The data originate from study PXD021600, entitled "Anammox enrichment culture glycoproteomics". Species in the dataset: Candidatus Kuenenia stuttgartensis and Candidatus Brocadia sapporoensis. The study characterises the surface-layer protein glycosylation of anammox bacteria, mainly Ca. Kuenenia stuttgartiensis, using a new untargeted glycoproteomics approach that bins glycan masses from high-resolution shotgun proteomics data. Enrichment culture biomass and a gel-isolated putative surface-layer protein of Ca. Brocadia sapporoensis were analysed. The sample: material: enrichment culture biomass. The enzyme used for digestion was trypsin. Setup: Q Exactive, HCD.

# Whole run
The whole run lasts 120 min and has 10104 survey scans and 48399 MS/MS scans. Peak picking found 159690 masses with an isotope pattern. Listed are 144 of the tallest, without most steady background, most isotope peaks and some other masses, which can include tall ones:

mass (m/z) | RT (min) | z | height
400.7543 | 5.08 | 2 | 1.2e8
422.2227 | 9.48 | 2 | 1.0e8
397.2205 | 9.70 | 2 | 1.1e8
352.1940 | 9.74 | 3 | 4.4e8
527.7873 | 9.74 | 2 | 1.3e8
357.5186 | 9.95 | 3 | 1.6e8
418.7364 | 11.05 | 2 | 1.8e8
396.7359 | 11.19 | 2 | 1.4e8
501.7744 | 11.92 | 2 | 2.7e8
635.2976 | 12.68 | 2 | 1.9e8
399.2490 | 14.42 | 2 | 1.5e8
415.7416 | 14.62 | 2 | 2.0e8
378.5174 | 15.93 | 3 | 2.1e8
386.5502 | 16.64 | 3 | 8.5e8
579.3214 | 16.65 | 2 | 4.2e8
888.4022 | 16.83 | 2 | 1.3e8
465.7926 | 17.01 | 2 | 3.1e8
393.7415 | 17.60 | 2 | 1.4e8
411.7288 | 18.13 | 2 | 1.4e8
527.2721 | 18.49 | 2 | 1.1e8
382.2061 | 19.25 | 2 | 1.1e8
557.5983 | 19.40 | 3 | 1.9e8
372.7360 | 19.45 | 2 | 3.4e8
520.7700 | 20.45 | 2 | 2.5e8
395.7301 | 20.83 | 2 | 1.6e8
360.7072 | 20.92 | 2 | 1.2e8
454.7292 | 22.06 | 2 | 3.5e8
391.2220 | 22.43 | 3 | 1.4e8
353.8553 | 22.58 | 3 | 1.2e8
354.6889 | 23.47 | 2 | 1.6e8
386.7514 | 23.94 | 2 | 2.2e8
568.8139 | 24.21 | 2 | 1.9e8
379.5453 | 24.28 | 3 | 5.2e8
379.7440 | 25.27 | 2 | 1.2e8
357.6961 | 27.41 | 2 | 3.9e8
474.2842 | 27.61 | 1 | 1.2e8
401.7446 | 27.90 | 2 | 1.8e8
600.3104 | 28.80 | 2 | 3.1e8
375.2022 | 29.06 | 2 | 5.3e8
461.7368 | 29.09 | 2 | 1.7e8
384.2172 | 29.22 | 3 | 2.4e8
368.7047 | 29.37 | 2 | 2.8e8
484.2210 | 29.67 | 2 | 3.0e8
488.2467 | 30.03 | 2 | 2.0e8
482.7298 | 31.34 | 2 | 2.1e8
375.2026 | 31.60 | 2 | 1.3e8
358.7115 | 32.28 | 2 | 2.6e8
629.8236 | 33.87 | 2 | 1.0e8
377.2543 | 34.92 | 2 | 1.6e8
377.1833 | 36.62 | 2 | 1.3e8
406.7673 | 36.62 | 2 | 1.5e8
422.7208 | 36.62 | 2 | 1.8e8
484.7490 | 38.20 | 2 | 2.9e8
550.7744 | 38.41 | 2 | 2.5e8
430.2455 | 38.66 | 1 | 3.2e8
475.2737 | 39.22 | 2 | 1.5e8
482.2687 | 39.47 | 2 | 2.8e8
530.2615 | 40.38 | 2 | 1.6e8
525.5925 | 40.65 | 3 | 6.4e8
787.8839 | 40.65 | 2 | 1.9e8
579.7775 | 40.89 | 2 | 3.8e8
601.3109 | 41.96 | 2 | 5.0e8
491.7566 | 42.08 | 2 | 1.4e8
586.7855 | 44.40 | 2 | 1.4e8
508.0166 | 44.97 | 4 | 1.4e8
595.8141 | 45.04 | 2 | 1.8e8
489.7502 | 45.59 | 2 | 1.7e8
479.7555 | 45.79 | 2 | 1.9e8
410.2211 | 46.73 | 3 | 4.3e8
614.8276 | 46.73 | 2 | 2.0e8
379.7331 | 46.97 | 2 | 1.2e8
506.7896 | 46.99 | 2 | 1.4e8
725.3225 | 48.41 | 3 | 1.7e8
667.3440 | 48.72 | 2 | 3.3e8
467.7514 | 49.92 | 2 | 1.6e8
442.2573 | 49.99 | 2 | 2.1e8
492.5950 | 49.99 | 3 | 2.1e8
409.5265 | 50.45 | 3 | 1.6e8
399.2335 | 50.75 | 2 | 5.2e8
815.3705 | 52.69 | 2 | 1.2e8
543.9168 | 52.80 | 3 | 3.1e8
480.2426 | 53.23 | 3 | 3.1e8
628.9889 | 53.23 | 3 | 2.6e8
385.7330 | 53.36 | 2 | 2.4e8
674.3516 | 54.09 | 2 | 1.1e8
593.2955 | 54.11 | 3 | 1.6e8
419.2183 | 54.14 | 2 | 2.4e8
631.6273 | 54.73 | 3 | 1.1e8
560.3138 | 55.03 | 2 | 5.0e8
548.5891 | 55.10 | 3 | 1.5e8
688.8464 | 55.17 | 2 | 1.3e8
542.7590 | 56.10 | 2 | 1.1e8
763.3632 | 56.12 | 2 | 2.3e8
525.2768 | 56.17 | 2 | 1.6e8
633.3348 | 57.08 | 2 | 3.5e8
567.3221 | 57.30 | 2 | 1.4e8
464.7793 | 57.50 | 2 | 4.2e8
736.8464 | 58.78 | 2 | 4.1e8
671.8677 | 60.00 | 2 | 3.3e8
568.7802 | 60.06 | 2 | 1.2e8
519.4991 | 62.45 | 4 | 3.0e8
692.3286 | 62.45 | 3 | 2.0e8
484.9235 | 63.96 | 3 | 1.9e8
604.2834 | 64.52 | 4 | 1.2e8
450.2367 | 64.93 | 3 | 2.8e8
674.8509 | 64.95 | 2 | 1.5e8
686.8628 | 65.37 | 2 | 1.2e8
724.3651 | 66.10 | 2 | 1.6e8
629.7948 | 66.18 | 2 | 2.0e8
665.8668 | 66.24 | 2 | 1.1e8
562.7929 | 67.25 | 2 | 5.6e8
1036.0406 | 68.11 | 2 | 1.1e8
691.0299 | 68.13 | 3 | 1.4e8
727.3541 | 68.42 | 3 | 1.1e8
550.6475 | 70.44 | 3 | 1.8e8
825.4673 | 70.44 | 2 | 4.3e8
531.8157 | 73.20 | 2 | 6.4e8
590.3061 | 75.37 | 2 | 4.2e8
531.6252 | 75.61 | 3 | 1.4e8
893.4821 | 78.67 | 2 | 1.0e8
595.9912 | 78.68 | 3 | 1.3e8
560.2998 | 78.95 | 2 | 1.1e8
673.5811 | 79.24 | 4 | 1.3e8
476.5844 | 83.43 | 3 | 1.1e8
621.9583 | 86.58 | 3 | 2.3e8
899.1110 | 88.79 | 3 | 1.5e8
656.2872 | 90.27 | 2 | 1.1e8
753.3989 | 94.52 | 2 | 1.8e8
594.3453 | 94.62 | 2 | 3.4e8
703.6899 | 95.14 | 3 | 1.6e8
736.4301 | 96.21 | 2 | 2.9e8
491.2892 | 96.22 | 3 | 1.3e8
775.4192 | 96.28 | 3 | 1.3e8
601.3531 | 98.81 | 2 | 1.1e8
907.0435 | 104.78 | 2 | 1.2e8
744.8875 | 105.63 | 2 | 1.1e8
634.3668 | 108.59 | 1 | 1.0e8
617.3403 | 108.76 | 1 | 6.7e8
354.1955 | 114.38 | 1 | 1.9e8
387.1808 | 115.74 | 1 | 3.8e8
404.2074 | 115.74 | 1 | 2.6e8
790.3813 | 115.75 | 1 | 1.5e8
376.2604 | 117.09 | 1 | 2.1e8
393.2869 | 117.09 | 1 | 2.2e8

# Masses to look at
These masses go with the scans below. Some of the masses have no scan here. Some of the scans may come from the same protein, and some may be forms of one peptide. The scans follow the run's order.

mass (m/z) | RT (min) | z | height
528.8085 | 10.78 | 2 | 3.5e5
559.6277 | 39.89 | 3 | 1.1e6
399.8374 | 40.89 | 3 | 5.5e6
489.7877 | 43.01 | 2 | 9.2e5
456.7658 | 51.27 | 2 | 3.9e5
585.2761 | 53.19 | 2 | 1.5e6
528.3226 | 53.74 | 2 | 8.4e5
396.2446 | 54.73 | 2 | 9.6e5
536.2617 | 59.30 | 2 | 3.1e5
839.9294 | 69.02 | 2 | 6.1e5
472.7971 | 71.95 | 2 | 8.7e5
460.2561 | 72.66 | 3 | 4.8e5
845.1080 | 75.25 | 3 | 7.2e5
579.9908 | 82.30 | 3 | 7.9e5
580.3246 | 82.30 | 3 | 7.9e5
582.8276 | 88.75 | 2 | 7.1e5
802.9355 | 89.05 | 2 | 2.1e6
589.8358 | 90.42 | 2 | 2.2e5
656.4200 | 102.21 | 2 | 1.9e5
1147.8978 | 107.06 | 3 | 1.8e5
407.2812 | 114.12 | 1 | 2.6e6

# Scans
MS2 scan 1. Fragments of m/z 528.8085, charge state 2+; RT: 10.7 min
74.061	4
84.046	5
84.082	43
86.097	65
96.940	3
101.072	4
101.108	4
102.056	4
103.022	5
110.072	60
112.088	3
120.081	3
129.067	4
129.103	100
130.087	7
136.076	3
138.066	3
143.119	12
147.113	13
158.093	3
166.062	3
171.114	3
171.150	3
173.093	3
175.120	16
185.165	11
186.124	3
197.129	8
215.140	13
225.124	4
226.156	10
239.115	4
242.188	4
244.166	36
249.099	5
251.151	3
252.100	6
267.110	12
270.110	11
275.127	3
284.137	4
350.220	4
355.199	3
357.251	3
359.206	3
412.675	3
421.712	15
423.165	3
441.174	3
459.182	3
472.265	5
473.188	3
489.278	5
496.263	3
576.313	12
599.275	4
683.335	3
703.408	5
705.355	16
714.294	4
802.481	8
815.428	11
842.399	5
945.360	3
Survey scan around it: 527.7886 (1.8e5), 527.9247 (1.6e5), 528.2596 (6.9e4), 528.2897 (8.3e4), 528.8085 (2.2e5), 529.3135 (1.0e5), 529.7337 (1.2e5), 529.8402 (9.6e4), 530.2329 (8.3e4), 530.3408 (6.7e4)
Ions assigned:
  147.11 y1 +K
  244.17 y2 +P
  357.25 y3 +L
  815.43 y7
  472.27 y8^2 +K
  242.19 b2 +LK
  129.10 y1-18
  130.09 y1-17
  226.16 y2-18
  683.34 b6-17
  459.18 internal ENNT
  74.06 imm. T
  84.05 imm. E-18
  84.08 imm. K-17
  86.10 imm. L/I
  101.11 imm. K
  102.06 imm. E
First choice: LKENNTLPK [0.70]
Likely co-fragmented peptide: VIHESSNLR (2+), giving y1 175.12, b3 350.22, y4 489.28, y5 576.31, y6 705.36

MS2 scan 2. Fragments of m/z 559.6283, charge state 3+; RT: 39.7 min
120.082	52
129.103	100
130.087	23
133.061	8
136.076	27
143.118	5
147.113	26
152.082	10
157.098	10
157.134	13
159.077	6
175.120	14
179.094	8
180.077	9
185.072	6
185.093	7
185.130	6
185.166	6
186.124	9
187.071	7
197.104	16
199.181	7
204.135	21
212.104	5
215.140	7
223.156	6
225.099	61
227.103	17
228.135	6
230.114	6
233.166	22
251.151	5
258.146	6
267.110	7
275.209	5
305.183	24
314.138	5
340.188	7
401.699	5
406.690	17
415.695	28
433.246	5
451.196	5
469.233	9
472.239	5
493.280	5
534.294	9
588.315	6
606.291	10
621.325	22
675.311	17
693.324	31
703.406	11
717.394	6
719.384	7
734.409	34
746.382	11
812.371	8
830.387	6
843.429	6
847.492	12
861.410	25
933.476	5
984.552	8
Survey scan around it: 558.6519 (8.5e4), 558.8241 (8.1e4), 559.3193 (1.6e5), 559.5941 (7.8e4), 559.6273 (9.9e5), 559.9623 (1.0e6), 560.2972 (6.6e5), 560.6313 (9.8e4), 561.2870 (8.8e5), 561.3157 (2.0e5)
Ions assigned:
  147.11 y1 +K
  204.14 y2 +G
  305.18 y3 +T
  433.25 y4 +Q
  534.29 y5 +T
  621.33 y6 +S
  734.41 y7 +L
  847.49 y8 +I
  984.55 y9 +H
  225.10 b2 +HS
  451.20 b4 +PE
  693.32 b6 +IE
  830.39 b7 +H
  415.70 b7^2
  472.24 b8^2 +I
  129.10 y1-18
  130.09 y1-17
  186.12 y2-18
  675.31 b6-18
  812.37 b7-18
  406.69 b7-18^2
  197.10 a2
  157.10 internal SP-28
  159.08 internal TG
  185.09 internal SP
  212.10 internal TQ-18
  223.16 internal HI-28
  227.10 internal PE
  230.11 internal TQ
  251.15 internal HI
  267.11 internal EH
  314.14 internal SPE
  340.19 internal PEI
  469.23 internal PEIE
  493.28 internal IEHI
  606.29 internal PEIEH
First choice: HSPEIEHILSTQTGK [0.99]

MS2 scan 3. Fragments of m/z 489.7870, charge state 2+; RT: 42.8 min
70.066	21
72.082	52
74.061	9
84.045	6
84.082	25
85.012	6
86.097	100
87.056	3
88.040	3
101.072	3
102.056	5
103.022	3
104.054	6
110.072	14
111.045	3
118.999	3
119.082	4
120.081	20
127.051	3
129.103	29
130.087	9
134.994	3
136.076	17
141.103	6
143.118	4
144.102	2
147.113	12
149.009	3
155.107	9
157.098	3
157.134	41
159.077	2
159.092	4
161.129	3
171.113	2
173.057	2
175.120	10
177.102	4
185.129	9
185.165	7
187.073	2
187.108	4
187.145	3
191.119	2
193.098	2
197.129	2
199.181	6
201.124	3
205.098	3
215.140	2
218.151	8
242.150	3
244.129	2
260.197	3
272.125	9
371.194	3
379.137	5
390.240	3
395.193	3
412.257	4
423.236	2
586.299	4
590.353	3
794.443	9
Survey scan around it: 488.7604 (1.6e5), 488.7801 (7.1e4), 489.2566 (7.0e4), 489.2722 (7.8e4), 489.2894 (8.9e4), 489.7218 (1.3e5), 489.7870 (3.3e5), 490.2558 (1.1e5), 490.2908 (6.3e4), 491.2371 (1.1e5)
Ions assigned:
  147.11 y1 +K
  390.24 y4 +GSV
  590.35 y6 +VT
  794.44 y8 +GF
  185.13 b2 +AI
  242.15 b3 +G
  129.10 y1-18
  130.09 y1-17
  157.13 a2
  143.12 internal IG-28
  159.08 internal TG
  171.11 internal IG
  177.10 internal GF-28
  187.11 internal SV
  201.12 internal VT
  205.10 internal GF
  244.13 internal GSV
  72.08 imm. V
  74.06 imm. T
  84.08 imm. K-17
  86.10 imm. L/I
  120.08 imm. F
First choice: AIGFVTGSVK [0.98]

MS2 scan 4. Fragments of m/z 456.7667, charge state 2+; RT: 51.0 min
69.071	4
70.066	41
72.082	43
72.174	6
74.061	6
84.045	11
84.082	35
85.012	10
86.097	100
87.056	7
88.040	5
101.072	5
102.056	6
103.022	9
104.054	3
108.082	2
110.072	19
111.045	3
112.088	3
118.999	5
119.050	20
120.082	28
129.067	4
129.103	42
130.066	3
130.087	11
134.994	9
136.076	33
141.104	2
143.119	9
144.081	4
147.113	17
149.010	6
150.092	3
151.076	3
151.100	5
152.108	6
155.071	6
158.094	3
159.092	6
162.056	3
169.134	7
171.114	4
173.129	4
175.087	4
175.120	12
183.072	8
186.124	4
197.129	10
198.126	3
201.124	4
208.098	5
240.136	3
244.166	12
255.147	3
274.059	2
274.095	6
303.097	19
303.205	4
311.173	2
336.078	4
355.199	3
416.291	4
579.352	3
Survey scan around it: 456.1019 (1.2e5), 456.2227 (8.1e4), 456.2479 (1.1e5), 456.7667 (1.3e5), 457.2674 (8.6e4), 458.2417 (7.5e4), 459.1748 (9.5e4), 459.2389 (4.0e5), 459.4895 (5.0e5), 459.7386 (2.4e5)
Ions assigned:
  147.11 y1 +K
  303.21 y3 +GV
  416.29 y4 +L
  579.35 y5 +Y
  171.11 b2 +LG
  129.10 y1-18
  130.09 y1-17
  143.12 a2
  72.08 imm. V
  84.08 imm. K-17
  86.10 imm. L/I
  136.08 imm. Y
First choice: LGYYLGVK [0.99]

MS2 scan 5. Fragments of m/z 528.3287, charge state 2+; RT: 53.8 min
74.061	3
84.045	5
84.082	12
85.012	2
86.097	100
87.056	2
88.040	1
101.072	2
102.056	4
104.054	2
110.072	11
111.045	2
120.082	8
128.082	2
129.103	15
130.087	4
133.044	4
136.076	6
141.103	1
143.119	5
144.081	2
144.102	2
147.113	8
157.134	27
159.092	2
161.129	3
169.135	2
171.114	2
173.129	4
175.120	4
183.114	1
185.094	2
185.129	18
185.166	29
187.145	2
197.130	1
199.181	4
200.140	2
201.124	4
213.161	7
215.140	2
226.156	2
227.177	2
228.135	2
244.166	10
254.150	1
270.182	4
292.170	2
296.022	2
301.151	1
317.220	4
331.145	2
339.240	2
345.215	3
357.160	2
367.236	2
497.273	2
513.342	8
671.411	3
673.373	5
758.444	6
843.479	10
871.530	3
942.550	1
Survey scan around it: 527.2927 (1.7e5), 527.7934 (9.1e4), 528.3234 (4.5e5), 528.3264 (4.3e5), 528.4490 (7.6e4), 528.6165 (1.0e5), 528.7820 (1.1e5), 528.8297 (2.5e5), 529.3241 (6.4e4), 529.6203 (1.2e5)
Ions assigned:
  147.11 y1 +K
  244.17 y2 +P
  345.22 y3 +T
  671.41 y7
  758.44 y8 +S
  871.53 y9 +L
  185.13 b2 +AL
  129.10 y1-18
  130.09 y1-17
  226.16 y2-18
  270.18 y5-18^2
  367.24 b4-18
  157.13 a2
  173.13 internal LS-28
  183.11 internal LS-18
  185.17 internal VL-28
  187.15 internal LT-28
  197.13 internal LT-18
  199.18 internal LL-28
  201.12 internal LS
  213.16 internal VL
  215.14 internal LT
  227.18 internal LL
  301.15 internal SGGV
  74.06 imm. T
  84.08 imm. K-17
  86.10 imm. L/I
First choice: ALLSGGVLTPK [0.99]

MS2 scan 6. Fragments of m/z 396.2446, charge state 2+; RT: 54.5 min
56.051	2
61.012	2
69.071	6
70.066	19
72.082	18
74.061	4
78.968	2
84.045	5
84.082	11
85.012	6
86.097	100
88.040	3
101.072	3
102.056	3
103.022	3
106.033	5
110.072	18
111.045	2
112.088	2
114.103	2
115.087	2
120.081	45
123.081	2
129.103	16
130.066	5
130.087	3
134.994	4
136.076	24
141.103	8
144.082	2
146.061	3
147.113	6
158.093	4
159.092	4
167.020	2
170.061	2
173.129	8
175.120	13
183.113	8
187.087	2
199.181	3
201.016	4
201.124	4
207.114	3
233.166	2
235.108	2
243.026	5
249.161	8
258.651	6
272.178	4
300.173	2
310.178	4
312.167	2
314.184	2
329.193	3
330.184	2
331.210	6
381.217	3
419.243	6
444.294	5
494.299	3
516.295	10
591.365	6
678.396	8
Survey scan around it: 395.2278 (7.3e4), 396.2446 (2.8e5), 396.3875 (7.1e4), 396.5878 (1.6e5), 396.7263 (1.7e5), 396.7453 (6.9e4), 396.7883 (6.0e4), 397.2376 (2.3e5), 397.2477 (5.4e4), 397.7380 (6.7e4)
Ions assigned:
  175.12 y1 +R
  331.21 y3 +GV
  444.29 y4 +L
  591.37 y5 +F
  678.40 y6 +S
  201.12 b2 +IS
  158.09 y1-17
  314.18 y3-17
  183.11 b2-18
  330.18 b3-18
  173.13 a2
  207.11 internal SF-28
  235.11 internal SF
  72.08 imm. V
  86.10 imm. L/I
  112.09 imm. R-17
  120.08 imm. F
First choice: ISFLGVR [0.98]

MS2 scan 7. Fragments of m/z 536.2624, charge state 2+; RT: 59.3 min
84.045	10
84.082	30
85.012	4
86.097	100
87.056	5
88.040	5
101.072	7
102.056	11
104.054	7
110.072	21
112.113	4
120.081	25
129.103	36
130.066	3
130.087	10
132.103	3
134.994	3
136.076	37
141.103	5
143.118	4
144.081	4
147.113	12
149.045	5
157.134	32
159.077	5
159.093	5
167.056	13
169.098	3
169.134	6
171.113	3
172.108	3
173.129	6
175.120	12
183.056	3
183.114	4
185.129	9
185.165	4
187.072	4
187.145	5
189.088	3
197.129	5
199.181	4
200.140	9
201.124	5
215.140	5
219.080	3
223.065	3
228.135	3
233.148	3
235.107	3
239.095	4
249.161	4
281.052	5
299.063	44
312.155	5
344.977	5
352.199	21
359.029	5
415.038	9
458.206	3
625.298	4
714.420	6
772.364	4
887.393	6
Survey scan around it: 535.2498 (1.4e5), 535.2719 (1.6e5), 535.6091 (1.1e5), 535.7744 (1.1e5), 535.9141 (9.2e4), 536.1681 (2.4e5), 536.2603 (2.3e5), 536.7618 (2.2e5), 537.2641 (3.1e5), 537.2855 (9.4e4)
Ions assigned: none
First choice: no peptide assigned

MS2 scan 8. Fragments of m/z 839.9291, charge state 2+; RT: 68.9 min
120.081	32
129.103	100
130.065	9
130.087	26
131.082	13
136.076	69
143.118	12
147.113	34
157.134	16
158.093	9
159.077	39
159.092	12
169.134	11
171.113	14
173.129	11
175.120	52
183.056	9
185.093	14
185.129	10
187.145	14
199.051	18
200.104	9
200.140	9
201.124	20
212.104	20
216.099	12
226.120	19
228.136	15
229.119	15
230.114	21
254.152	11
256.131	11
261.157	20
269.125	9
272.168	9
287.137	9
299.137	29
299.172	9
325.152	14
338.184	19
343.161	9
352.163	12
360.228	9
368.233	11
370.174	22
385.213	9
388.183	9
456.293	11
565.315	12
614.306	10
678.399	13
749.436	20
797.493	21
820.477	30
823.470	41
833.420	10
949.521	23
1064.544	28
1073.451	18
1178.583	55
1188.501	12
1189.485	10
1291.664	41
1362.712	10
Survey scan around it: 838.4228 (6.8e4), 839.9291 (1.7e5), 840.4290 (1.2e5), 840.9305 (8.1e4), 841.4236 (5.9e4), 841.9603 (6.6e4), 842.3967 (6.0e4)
Ions assigned:
  175.12 y1 +R
  338.18 y2 +Y
  565.32 y4 +NI
  678.40 y5 +L
  749.44 y6 +A
  820.48 y7 +A
  949.52 y8 +E
  1064.54 y9 +D
  1178.58 y10 +N
  1291.66 y11 +L
  1362.71 y12 +A
  159.08 b2 +TG
  230.11 b3 +A
  388.18 b5 +SA
  158.09 y1-17
  212.10 b3-18
  299.14 b4-18
  370.17 b5-18
  131.08 a2
  157.13 internal AL-28
  185.13 internal AL
  200.14 internal LN-28
  216.10 internal GAS
  228.14 internal LN
  287.14 internal GASA
  299.17 internal ALN
  343.16 internal LND
  385.21 internal EAAL
  136.08 imm. Y
First choice: TGASALNDEAALNIYR [0.99]

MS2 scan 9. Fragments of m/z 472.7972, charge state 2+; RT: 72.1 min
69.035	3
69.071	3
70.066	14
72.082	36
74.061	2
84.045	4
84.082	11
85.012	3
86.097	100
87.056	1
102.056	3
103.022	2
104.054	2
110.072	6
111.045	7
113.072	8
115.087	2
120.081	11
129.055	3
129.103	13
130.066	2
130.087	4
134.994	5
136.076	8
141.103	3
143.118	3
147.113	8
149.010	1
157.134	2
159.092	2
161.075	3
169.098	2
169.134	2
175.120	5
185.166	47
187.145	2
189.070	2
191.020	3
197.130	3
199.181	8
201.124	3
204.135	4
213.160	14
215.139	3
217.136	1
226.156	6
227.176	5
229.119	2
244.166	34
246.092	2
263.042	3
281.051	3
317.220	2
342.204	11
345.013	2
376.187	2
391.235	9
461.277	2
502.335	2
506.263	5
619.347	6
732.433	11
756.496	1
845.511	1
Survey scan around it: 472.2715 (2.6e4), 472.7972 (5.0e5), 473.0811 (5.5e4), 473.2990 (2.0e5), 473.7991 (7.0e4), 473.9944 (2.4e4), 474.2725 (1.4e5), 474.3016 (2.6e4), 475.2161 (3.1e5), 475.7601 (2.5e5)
Ions assigned:
  147.11 y1 +K
  244.17 y2 +P
  391.24 y3 +F
  506.26 y4 +D
  619.35 y5 +L
  732.43 y6 +I
  845.51 y7 +I
  213.16 b2 +VI
  129.10 y1-18
  130.09 y1-17
  226.16 y2-18
  185.17 a2
  199.18 internal II-28
  201.12 internal LD-28
  227.18 internal II
  229.12 internal LD
  342.20 internal ILD
  376.19 internal LDF
  70.07 imm. P
  72.08 imm. V
  84.08 imm. K-17
  86.10 imm. L/I
  120.08 imm. F
First choice: VIILDFPK [0.99]

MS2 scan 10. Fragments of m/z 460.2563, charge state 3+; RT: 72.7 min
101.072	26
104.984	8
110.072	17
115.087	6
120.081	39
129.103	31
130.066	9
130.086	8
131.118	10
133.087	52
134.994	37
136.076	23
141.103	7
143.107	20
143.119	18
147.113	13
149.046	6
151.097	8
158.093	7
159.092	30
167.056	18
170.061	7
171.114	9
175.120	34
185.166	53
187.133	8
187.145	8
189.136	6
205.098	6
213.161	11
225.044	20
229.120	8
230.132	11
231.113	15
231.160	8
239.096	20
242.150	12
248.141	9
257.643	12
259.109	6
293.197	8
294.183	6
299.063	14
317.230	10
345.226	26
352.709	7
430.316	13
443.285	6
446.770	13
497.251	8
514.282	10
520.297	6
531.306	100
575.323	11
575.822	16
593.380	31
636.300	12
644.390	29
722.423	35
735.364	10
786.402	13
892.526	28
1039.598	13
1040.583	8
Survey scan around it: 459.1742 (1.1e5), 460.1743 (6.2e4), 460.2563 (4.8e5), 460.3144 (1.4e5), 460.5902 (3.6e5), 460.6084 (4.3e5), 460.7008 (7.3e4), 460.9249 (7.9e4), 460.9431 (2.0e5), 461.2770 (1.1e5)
Ions assigned:
  175.12 y1 +R
  345.23 y3 +GL
  531.31 y4 +W
  644.39 y5 +I
  636.30 b5
  735.36 b6 +V
  158.09 y1-17
  514.28 y4-17
  257.64 y4-17^2
  101.07 imm. Q
  136.08 imm. Y
  159.09 imm. W
First choice: DKYTQVIWGLR [0.99]

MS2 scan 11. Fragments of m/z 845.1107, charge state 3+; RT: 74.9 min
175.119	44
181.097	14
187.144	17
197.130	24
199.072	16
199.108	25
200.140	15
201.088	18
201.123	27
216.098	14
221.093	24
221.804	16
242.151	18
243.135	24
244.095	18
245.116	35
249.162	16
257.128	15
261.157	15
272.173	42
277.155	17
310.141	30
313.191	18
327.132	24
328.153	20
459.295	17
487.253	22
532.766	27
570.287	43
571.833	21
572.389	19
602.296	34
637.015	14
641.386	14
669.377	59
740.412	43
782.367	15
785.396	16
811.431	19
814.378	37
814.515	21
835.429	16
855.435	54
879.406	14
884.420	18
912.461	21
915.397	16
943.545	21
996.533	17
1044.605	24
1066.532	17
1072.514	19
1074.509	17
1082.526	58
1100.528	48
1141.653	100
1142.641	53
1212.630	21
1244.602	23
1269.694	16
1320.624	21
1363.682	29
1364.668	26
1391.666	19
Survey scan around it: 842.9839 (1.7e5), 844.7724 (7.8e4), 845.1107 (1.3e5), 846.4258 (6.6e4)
Ions assigned: none
First choice: unidentified

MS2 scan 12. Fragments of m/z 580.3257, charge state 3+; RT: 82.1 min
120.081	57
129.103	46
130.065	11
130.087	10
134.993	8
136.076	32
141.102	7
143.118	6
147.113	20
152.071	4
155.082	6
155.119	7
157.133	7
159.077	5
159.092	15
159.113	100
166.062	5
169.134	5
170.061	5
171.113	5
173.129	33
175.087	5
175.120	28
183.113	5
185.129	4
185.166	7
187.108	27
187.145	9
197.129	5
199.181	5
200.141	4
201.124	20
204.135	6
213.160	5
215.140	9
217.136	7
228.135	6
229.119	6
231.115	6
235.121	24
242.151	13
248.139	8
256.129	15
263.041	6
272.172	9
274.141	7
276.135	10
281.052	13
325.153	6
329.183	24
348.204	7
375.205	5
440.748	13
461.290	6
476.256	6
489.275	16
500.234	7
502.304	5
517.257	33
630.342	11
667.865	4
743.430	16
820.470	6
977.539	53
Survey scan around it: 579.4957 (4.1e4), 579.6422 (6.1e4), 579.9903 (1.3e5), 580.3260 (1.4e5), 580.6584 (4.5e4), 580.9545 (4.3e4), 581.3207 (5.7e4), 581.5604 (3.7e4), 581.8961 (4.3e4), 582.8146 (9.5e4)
Ions assigned:
  175.12 y1 +R
  517.26 y4 +PMN
  630.34 y5 +I
  743.43 y6 +L
  440.75 y7^2 +H
  977.54 y8 +P
  489.28 y8^2
  187.11 b2 +SV
  274.14 b3 +S
  500.23 y4-17
  667.87 y11-17^2
  256.13 b3-18
  159.11 a2
  169.13 internal VP-28
  173.13 internal SI-28
  183.11 internal SI-18
  197.13 internal VP
  201.12 internal SI
  235.12 internal PH
  242.15 internal IQ
  248.14 internal QF-28
  276.14 internal QF
  329.18 internal SIQ
  348.20 internal PHL
  375.21 internal QFV
  461.29 internal PHLI
  476.26 internal SIQF
  120.08 imm. F
First choice: SVSIQFVPHLIPMNR as its M+1 isotope [0.99]

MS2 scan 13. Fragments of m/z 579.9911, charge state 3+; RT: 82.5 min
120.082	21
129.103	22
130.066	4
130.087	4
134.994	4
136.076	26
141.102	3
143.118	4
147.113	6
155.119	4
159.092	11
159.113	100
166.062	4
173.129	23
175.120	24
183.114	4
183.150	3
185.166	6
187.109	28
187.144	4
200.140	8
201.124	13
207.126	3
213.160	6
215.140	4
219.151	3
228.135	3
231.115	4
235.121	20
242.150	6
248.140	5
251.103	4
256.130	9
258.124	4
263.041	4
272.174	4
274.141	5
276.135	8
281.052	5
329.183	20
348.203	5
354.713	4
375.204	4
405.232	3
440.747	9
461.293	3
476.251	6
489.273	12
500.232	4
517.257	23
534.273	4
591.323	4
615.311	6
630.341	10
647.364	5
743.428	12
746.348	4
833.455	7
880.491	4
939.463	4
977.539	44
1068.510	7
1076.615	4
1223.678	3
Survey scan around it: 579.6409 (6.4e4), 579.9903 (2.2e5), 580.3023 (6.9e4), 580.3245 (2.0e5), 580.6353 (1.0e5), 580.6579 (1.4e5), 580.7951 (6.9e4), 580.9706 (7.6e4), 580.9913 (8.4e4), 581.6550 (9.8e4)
Ions assigned:
  175.12 y1 +R
  517.26 y4 +PMN
  630.34 y5 +I
  743.43 y6 +L
  880.49 y7 +H
  440.75 y7^2
  977.54 y8 +P
  489.27 y8^2
  1076.62 y9 +V
  1223.68 y10 +F
  187.11 b2 +SV
  274.14 b3 +S
  500.23 y4-17
  256.13 b3-18
  159.11 a2
  173.13 internal SI-28
  183.11 internal SI-18
  201.12 internal SI
  207.13 internal PH-28
  235.12 internal PH
  242.15 internal IQ
  248.14 internal QF-28
  276.14 internal QF
  329.18 internal SIQ
  348.20 internal PHL
  375.20 internal QFV
  476.25 internal SIQF
  120.08 imm. F
First choice: SVSIQFVPHLIPMNR [0.99]

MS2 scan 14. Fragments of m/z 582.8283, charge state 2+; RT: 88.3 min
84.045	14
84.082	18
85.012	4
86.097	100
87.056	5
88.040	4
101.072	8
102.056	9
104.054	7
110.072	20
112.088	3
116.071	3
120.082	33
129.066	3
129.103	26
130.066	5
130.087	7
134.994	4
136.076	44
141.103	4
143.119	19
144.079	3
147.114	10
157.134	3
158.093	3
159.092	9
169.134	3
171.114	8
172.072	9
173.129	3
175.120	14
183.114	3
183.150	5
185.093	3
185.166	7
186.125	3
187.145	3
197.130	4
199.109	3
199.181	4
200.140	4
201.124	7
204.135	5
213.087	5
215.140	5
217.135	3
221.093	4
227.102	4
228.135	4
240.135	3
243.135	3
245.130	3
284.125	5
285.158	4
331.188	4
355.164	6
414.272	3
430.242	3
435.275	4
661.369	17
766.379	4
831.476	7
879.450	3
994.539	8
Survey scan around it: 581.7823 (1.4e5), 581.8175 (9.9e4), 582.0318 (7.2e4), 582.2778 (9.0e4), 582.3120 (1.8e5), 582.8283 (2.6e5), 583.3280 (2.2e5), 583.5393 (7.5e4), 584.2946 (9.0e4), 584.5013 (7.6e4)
Ions assigned:
  175.12 y1 +R
  435.28 y3 +LF
  661.37 y5 +PE
  331.19 y5^2
  831.48 y7 +GL
  994.54 y8 +Y
  171.11 b2 +AV
  158.09 y1-17
  143.12 a2
  199.11 internal PE-28
  215.14 internal EL-28
  221.09 internal YG
  227.10 internal PE
  243.14 internal EL
  84.05 imm. E-18
  86.10 imm. L/I
  102.06 imm. E
  112.09 imm. R-17
  120.08 imm. F
  136.08 imm. Y
First choice: AVYGLPELFR [0.99]

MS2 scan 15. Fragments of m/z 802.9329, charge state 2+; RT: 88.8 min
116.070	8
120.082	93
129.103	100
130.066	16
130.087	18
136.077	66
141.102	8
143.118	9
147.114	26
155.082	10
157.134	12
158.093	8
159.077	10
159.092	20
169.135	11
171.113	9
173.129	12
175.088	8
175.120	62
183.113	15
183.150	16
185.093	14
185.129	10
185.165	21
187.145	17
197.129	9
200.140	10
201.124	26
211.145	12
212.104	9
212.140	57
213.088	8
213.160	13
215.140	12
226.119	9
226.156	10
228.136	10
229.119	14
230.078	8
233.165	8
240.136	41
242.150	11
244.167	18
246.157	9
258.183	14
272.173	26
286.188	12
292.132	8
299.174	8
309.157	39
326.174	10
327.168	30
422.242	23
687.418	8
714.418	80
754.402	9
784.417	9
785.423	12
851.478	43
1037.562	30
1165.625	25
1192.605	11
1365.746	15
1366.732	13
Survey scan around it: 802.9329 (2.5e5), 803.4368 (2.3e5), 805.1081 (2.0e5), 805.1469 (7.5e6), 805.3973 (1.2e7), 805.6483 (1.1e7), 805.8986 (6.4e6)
Ions assigned: none
First choice: no confident match

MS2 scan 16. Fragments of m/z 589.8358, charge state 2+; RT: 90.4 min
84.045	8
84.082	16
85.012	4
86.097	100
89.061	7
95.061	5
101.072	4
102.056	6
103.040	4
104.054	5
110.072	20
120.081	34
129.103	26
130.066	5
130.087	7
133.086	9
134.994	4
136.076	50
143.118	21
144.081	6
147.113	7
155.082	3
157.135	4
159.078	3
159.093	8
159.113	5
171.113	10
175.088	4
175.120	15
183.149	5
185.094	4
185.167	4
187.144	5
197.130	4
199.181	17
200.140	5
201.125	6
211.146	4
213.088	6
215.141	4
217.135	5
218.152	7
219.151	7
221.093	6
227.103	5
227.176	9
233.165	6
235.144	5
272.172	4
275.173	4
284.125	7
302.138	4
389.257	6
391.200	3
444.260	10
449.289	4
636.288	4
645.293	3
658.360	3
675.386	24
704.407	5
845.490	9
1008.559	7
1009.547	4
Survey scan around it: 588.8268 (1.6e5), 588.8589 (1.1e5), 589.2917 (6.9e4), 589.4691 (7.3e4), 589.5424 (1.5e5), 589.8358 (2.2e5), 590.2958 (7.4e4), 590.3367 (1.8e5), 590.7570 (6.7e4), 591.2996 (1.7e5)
Ions assigned:
  175.12 y1 +R
  675.39 y5
  845.49 y7 +GL
  1008.56 y8 +Y
  171.11 b2 +AV
  391.20 b4 +YG
  658.36 y5-17
  143.12 a2
  183.15 internal LP-28
  211.15 internal LP
  221.09 internal YG
  86.10 imm. L/I
  120.08 imm. F
  136.08 imm. Y
First choice: AVYGLPE[Methyl]LFR [0.40]

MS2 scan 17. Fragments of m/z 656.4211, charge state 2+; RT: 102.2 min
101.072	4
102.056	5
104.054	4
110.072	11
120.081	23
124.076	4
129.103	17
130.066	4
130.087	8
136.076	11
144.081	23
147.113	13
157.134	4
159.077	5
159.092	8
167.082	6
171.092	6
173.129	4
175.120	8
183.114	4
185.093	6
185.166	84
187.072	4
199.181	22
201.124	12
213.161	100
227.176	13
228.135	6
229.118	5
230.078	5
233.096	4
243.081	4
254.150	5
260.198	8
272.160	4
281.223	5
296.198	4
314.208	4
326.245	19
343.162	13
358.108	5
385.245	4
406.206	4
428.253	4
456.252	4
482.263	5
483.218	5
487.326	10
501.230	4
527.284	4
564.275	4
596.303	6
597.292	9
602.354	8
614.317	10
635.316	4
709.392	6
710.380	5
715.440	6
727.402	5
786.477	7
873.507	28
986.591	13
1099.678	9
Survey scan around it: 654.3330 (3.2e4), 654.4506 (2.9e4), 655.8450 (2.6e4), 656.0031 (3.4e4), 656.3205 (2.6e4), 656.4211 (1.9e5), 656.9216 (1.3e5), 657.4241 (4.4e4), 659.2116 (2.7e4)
Ions assigned:
  147.11 y1 +K
  260.20 y2 +I
  487.33 y4 +NL
  602.35 y5 +D
  715.44 y6 +I
  786.48 y7 +A
  873.51 y8 +S
  986.59 y9 +L
  1099.68 y10 +I
  213.16 b2 +IV
  326.25 b3 +I
  129.10 y1-18
  130.09 y1-17
  428.25 y8-18^2
  185.17 a2
  159.08 internal SA
  173.13 internal LS-28
  183.11 internal LS-18
  199.18 internal IL-28
  201.12 internal LS
  227.18 internal IL
  228.14 internal NL
  229.12 internal ID
  230.08 internal DN
  254.15 internal LSA-18
  272.16 internal LSA
  296.20 internal ILS-18
  314.21 internal ILS
  343.16 internal IDN
  385.25 internal ILSA
First choice: IVILSAIDNLIK [0.99]

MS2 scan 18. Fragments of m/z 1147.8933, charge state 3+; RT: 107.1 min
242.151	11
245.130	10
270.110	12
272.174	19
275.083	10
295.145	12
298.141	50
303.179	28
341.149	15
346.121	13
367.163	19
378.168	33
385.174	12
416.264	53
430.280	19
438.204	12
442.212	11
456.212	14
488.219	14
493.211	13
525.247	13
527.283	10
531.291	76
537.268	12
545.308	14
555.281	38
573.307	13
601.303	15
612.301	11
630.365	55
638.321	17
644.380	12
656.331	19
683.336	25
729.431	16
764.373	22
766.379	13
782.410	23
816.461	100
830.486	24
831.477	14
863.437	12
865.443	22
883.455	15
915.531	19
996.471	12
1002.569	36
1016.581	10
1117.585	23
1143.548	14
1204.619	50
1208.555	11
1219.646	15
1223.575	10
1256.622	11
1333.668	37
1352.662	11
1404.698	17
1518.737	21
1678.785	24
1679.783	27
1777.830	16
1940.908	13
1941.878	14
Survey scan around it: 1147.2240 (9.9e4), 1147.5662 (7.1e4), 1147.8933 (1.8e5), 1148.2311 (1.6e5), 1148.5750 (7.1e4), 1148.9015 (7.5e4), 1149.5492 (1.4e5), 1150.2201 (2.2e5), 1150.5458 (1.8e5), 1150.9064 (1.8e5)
Ions assigned:
  996.47 y10
  555.28 y11^2 +L
  782.41 b7
  883.46 b8 +T
  1223.58 b21^2
  865.44 b8-18
First choice: MHIVSTITWEEVETVFAALHLGDHNVNGGVK and a calcium ion in place of two protons (+37.947 Da), position not fixed by the fragments [0.40]

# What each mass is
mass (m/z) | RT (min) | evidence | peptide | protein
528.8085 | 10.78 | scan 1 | LKENNTLPK (uncertain) | argC, if the peptide is right
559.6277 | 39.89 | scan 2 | HSPEIEHILSTQTGK | argC
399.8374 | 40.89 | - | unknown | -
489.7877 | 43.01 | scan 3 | AIGFVTGSVK | DUF502 domain-containing protein (Q1Q305)
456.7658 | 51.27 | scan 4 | LGYYLGVK | Glycoside hydrolase family 57 N-terminal domain-containing protein (Q1Q1E1)
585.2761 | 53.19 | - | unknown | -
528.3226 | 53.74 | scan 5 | ALLSGGVLTPK | DUF502 domain-containing protein (Q1Q305)
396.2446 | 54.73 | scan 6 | ISFLGVR | argC
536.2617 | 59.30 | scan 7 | unknown | -
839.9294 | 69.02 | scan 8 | TGASALNDEAALNIYR | argC
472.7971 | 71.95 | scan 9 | VIILDFPK | DUF502 domain-containing protein (Q1Q305)
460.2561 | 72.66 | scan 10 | DKYTQVIWGLR | Glycoside hydrolase family 57 N-terminal domain-containing protein (Q1Q1E1)
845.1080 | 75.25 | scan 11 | unknown | -
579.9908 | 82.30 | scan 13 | SVSIQFVPHLIPMNR | argC
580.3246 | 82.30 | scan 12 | SVSIQFVPHLIPMNR as its M+1 isotope | argC
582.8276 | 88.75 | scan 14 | AVYGLPELFR | argC
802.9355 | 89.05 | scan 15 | unknown | -
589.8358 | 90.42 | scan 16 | AVYGLPE[Methyl]LFR (only a guess) | argC, if the peptide is right
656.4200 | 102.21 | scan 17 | IVILSAIDNLIK | argC
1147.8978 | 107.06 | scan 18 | MHIVSTITWEEVETVFAALHLGDHNVNGGVK + a calcium ion in place of two protons (+37.947 Da) (site open) (only a guess) | Glycoside hydrolase family 57 N-terminal domain-containing protein (Q1Q1E1), if the peptide is right
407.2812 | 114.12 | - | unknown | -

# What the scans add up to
- Scans 2, 6, 8, 12, 13, 14 and 17: 6 peptides of N-acetyl-gamma-glutamyl-phosphate reductase (argC, Q1PXW4, Kuenenia stuttgartiensis). These scans cover residues 29-35, 127-136, 211-240, 254-269 and 309-320 of its 343 residues. Scans 1 and 16 may belong here too.
- Scans 3, 5 and 9: 3 peptides of DUF502 domain-containing protein (KsCSTR_21200, Q1Q305, Kuenenia stuttgartiensis). These scans cover residues 138-145, 150-159 and 203-213 of its 232 residues.
- Scans 4 and 10: 2 peptides of Glycoside hydrolase family 57 N-terminal domain-containing protein (KsCSTR_14670, Q1Q1E1, Kuenenia stuttgartiensis). These scans cover residues 127-137 and 800-807 of its 809 residues. Scan 18 may belong here too.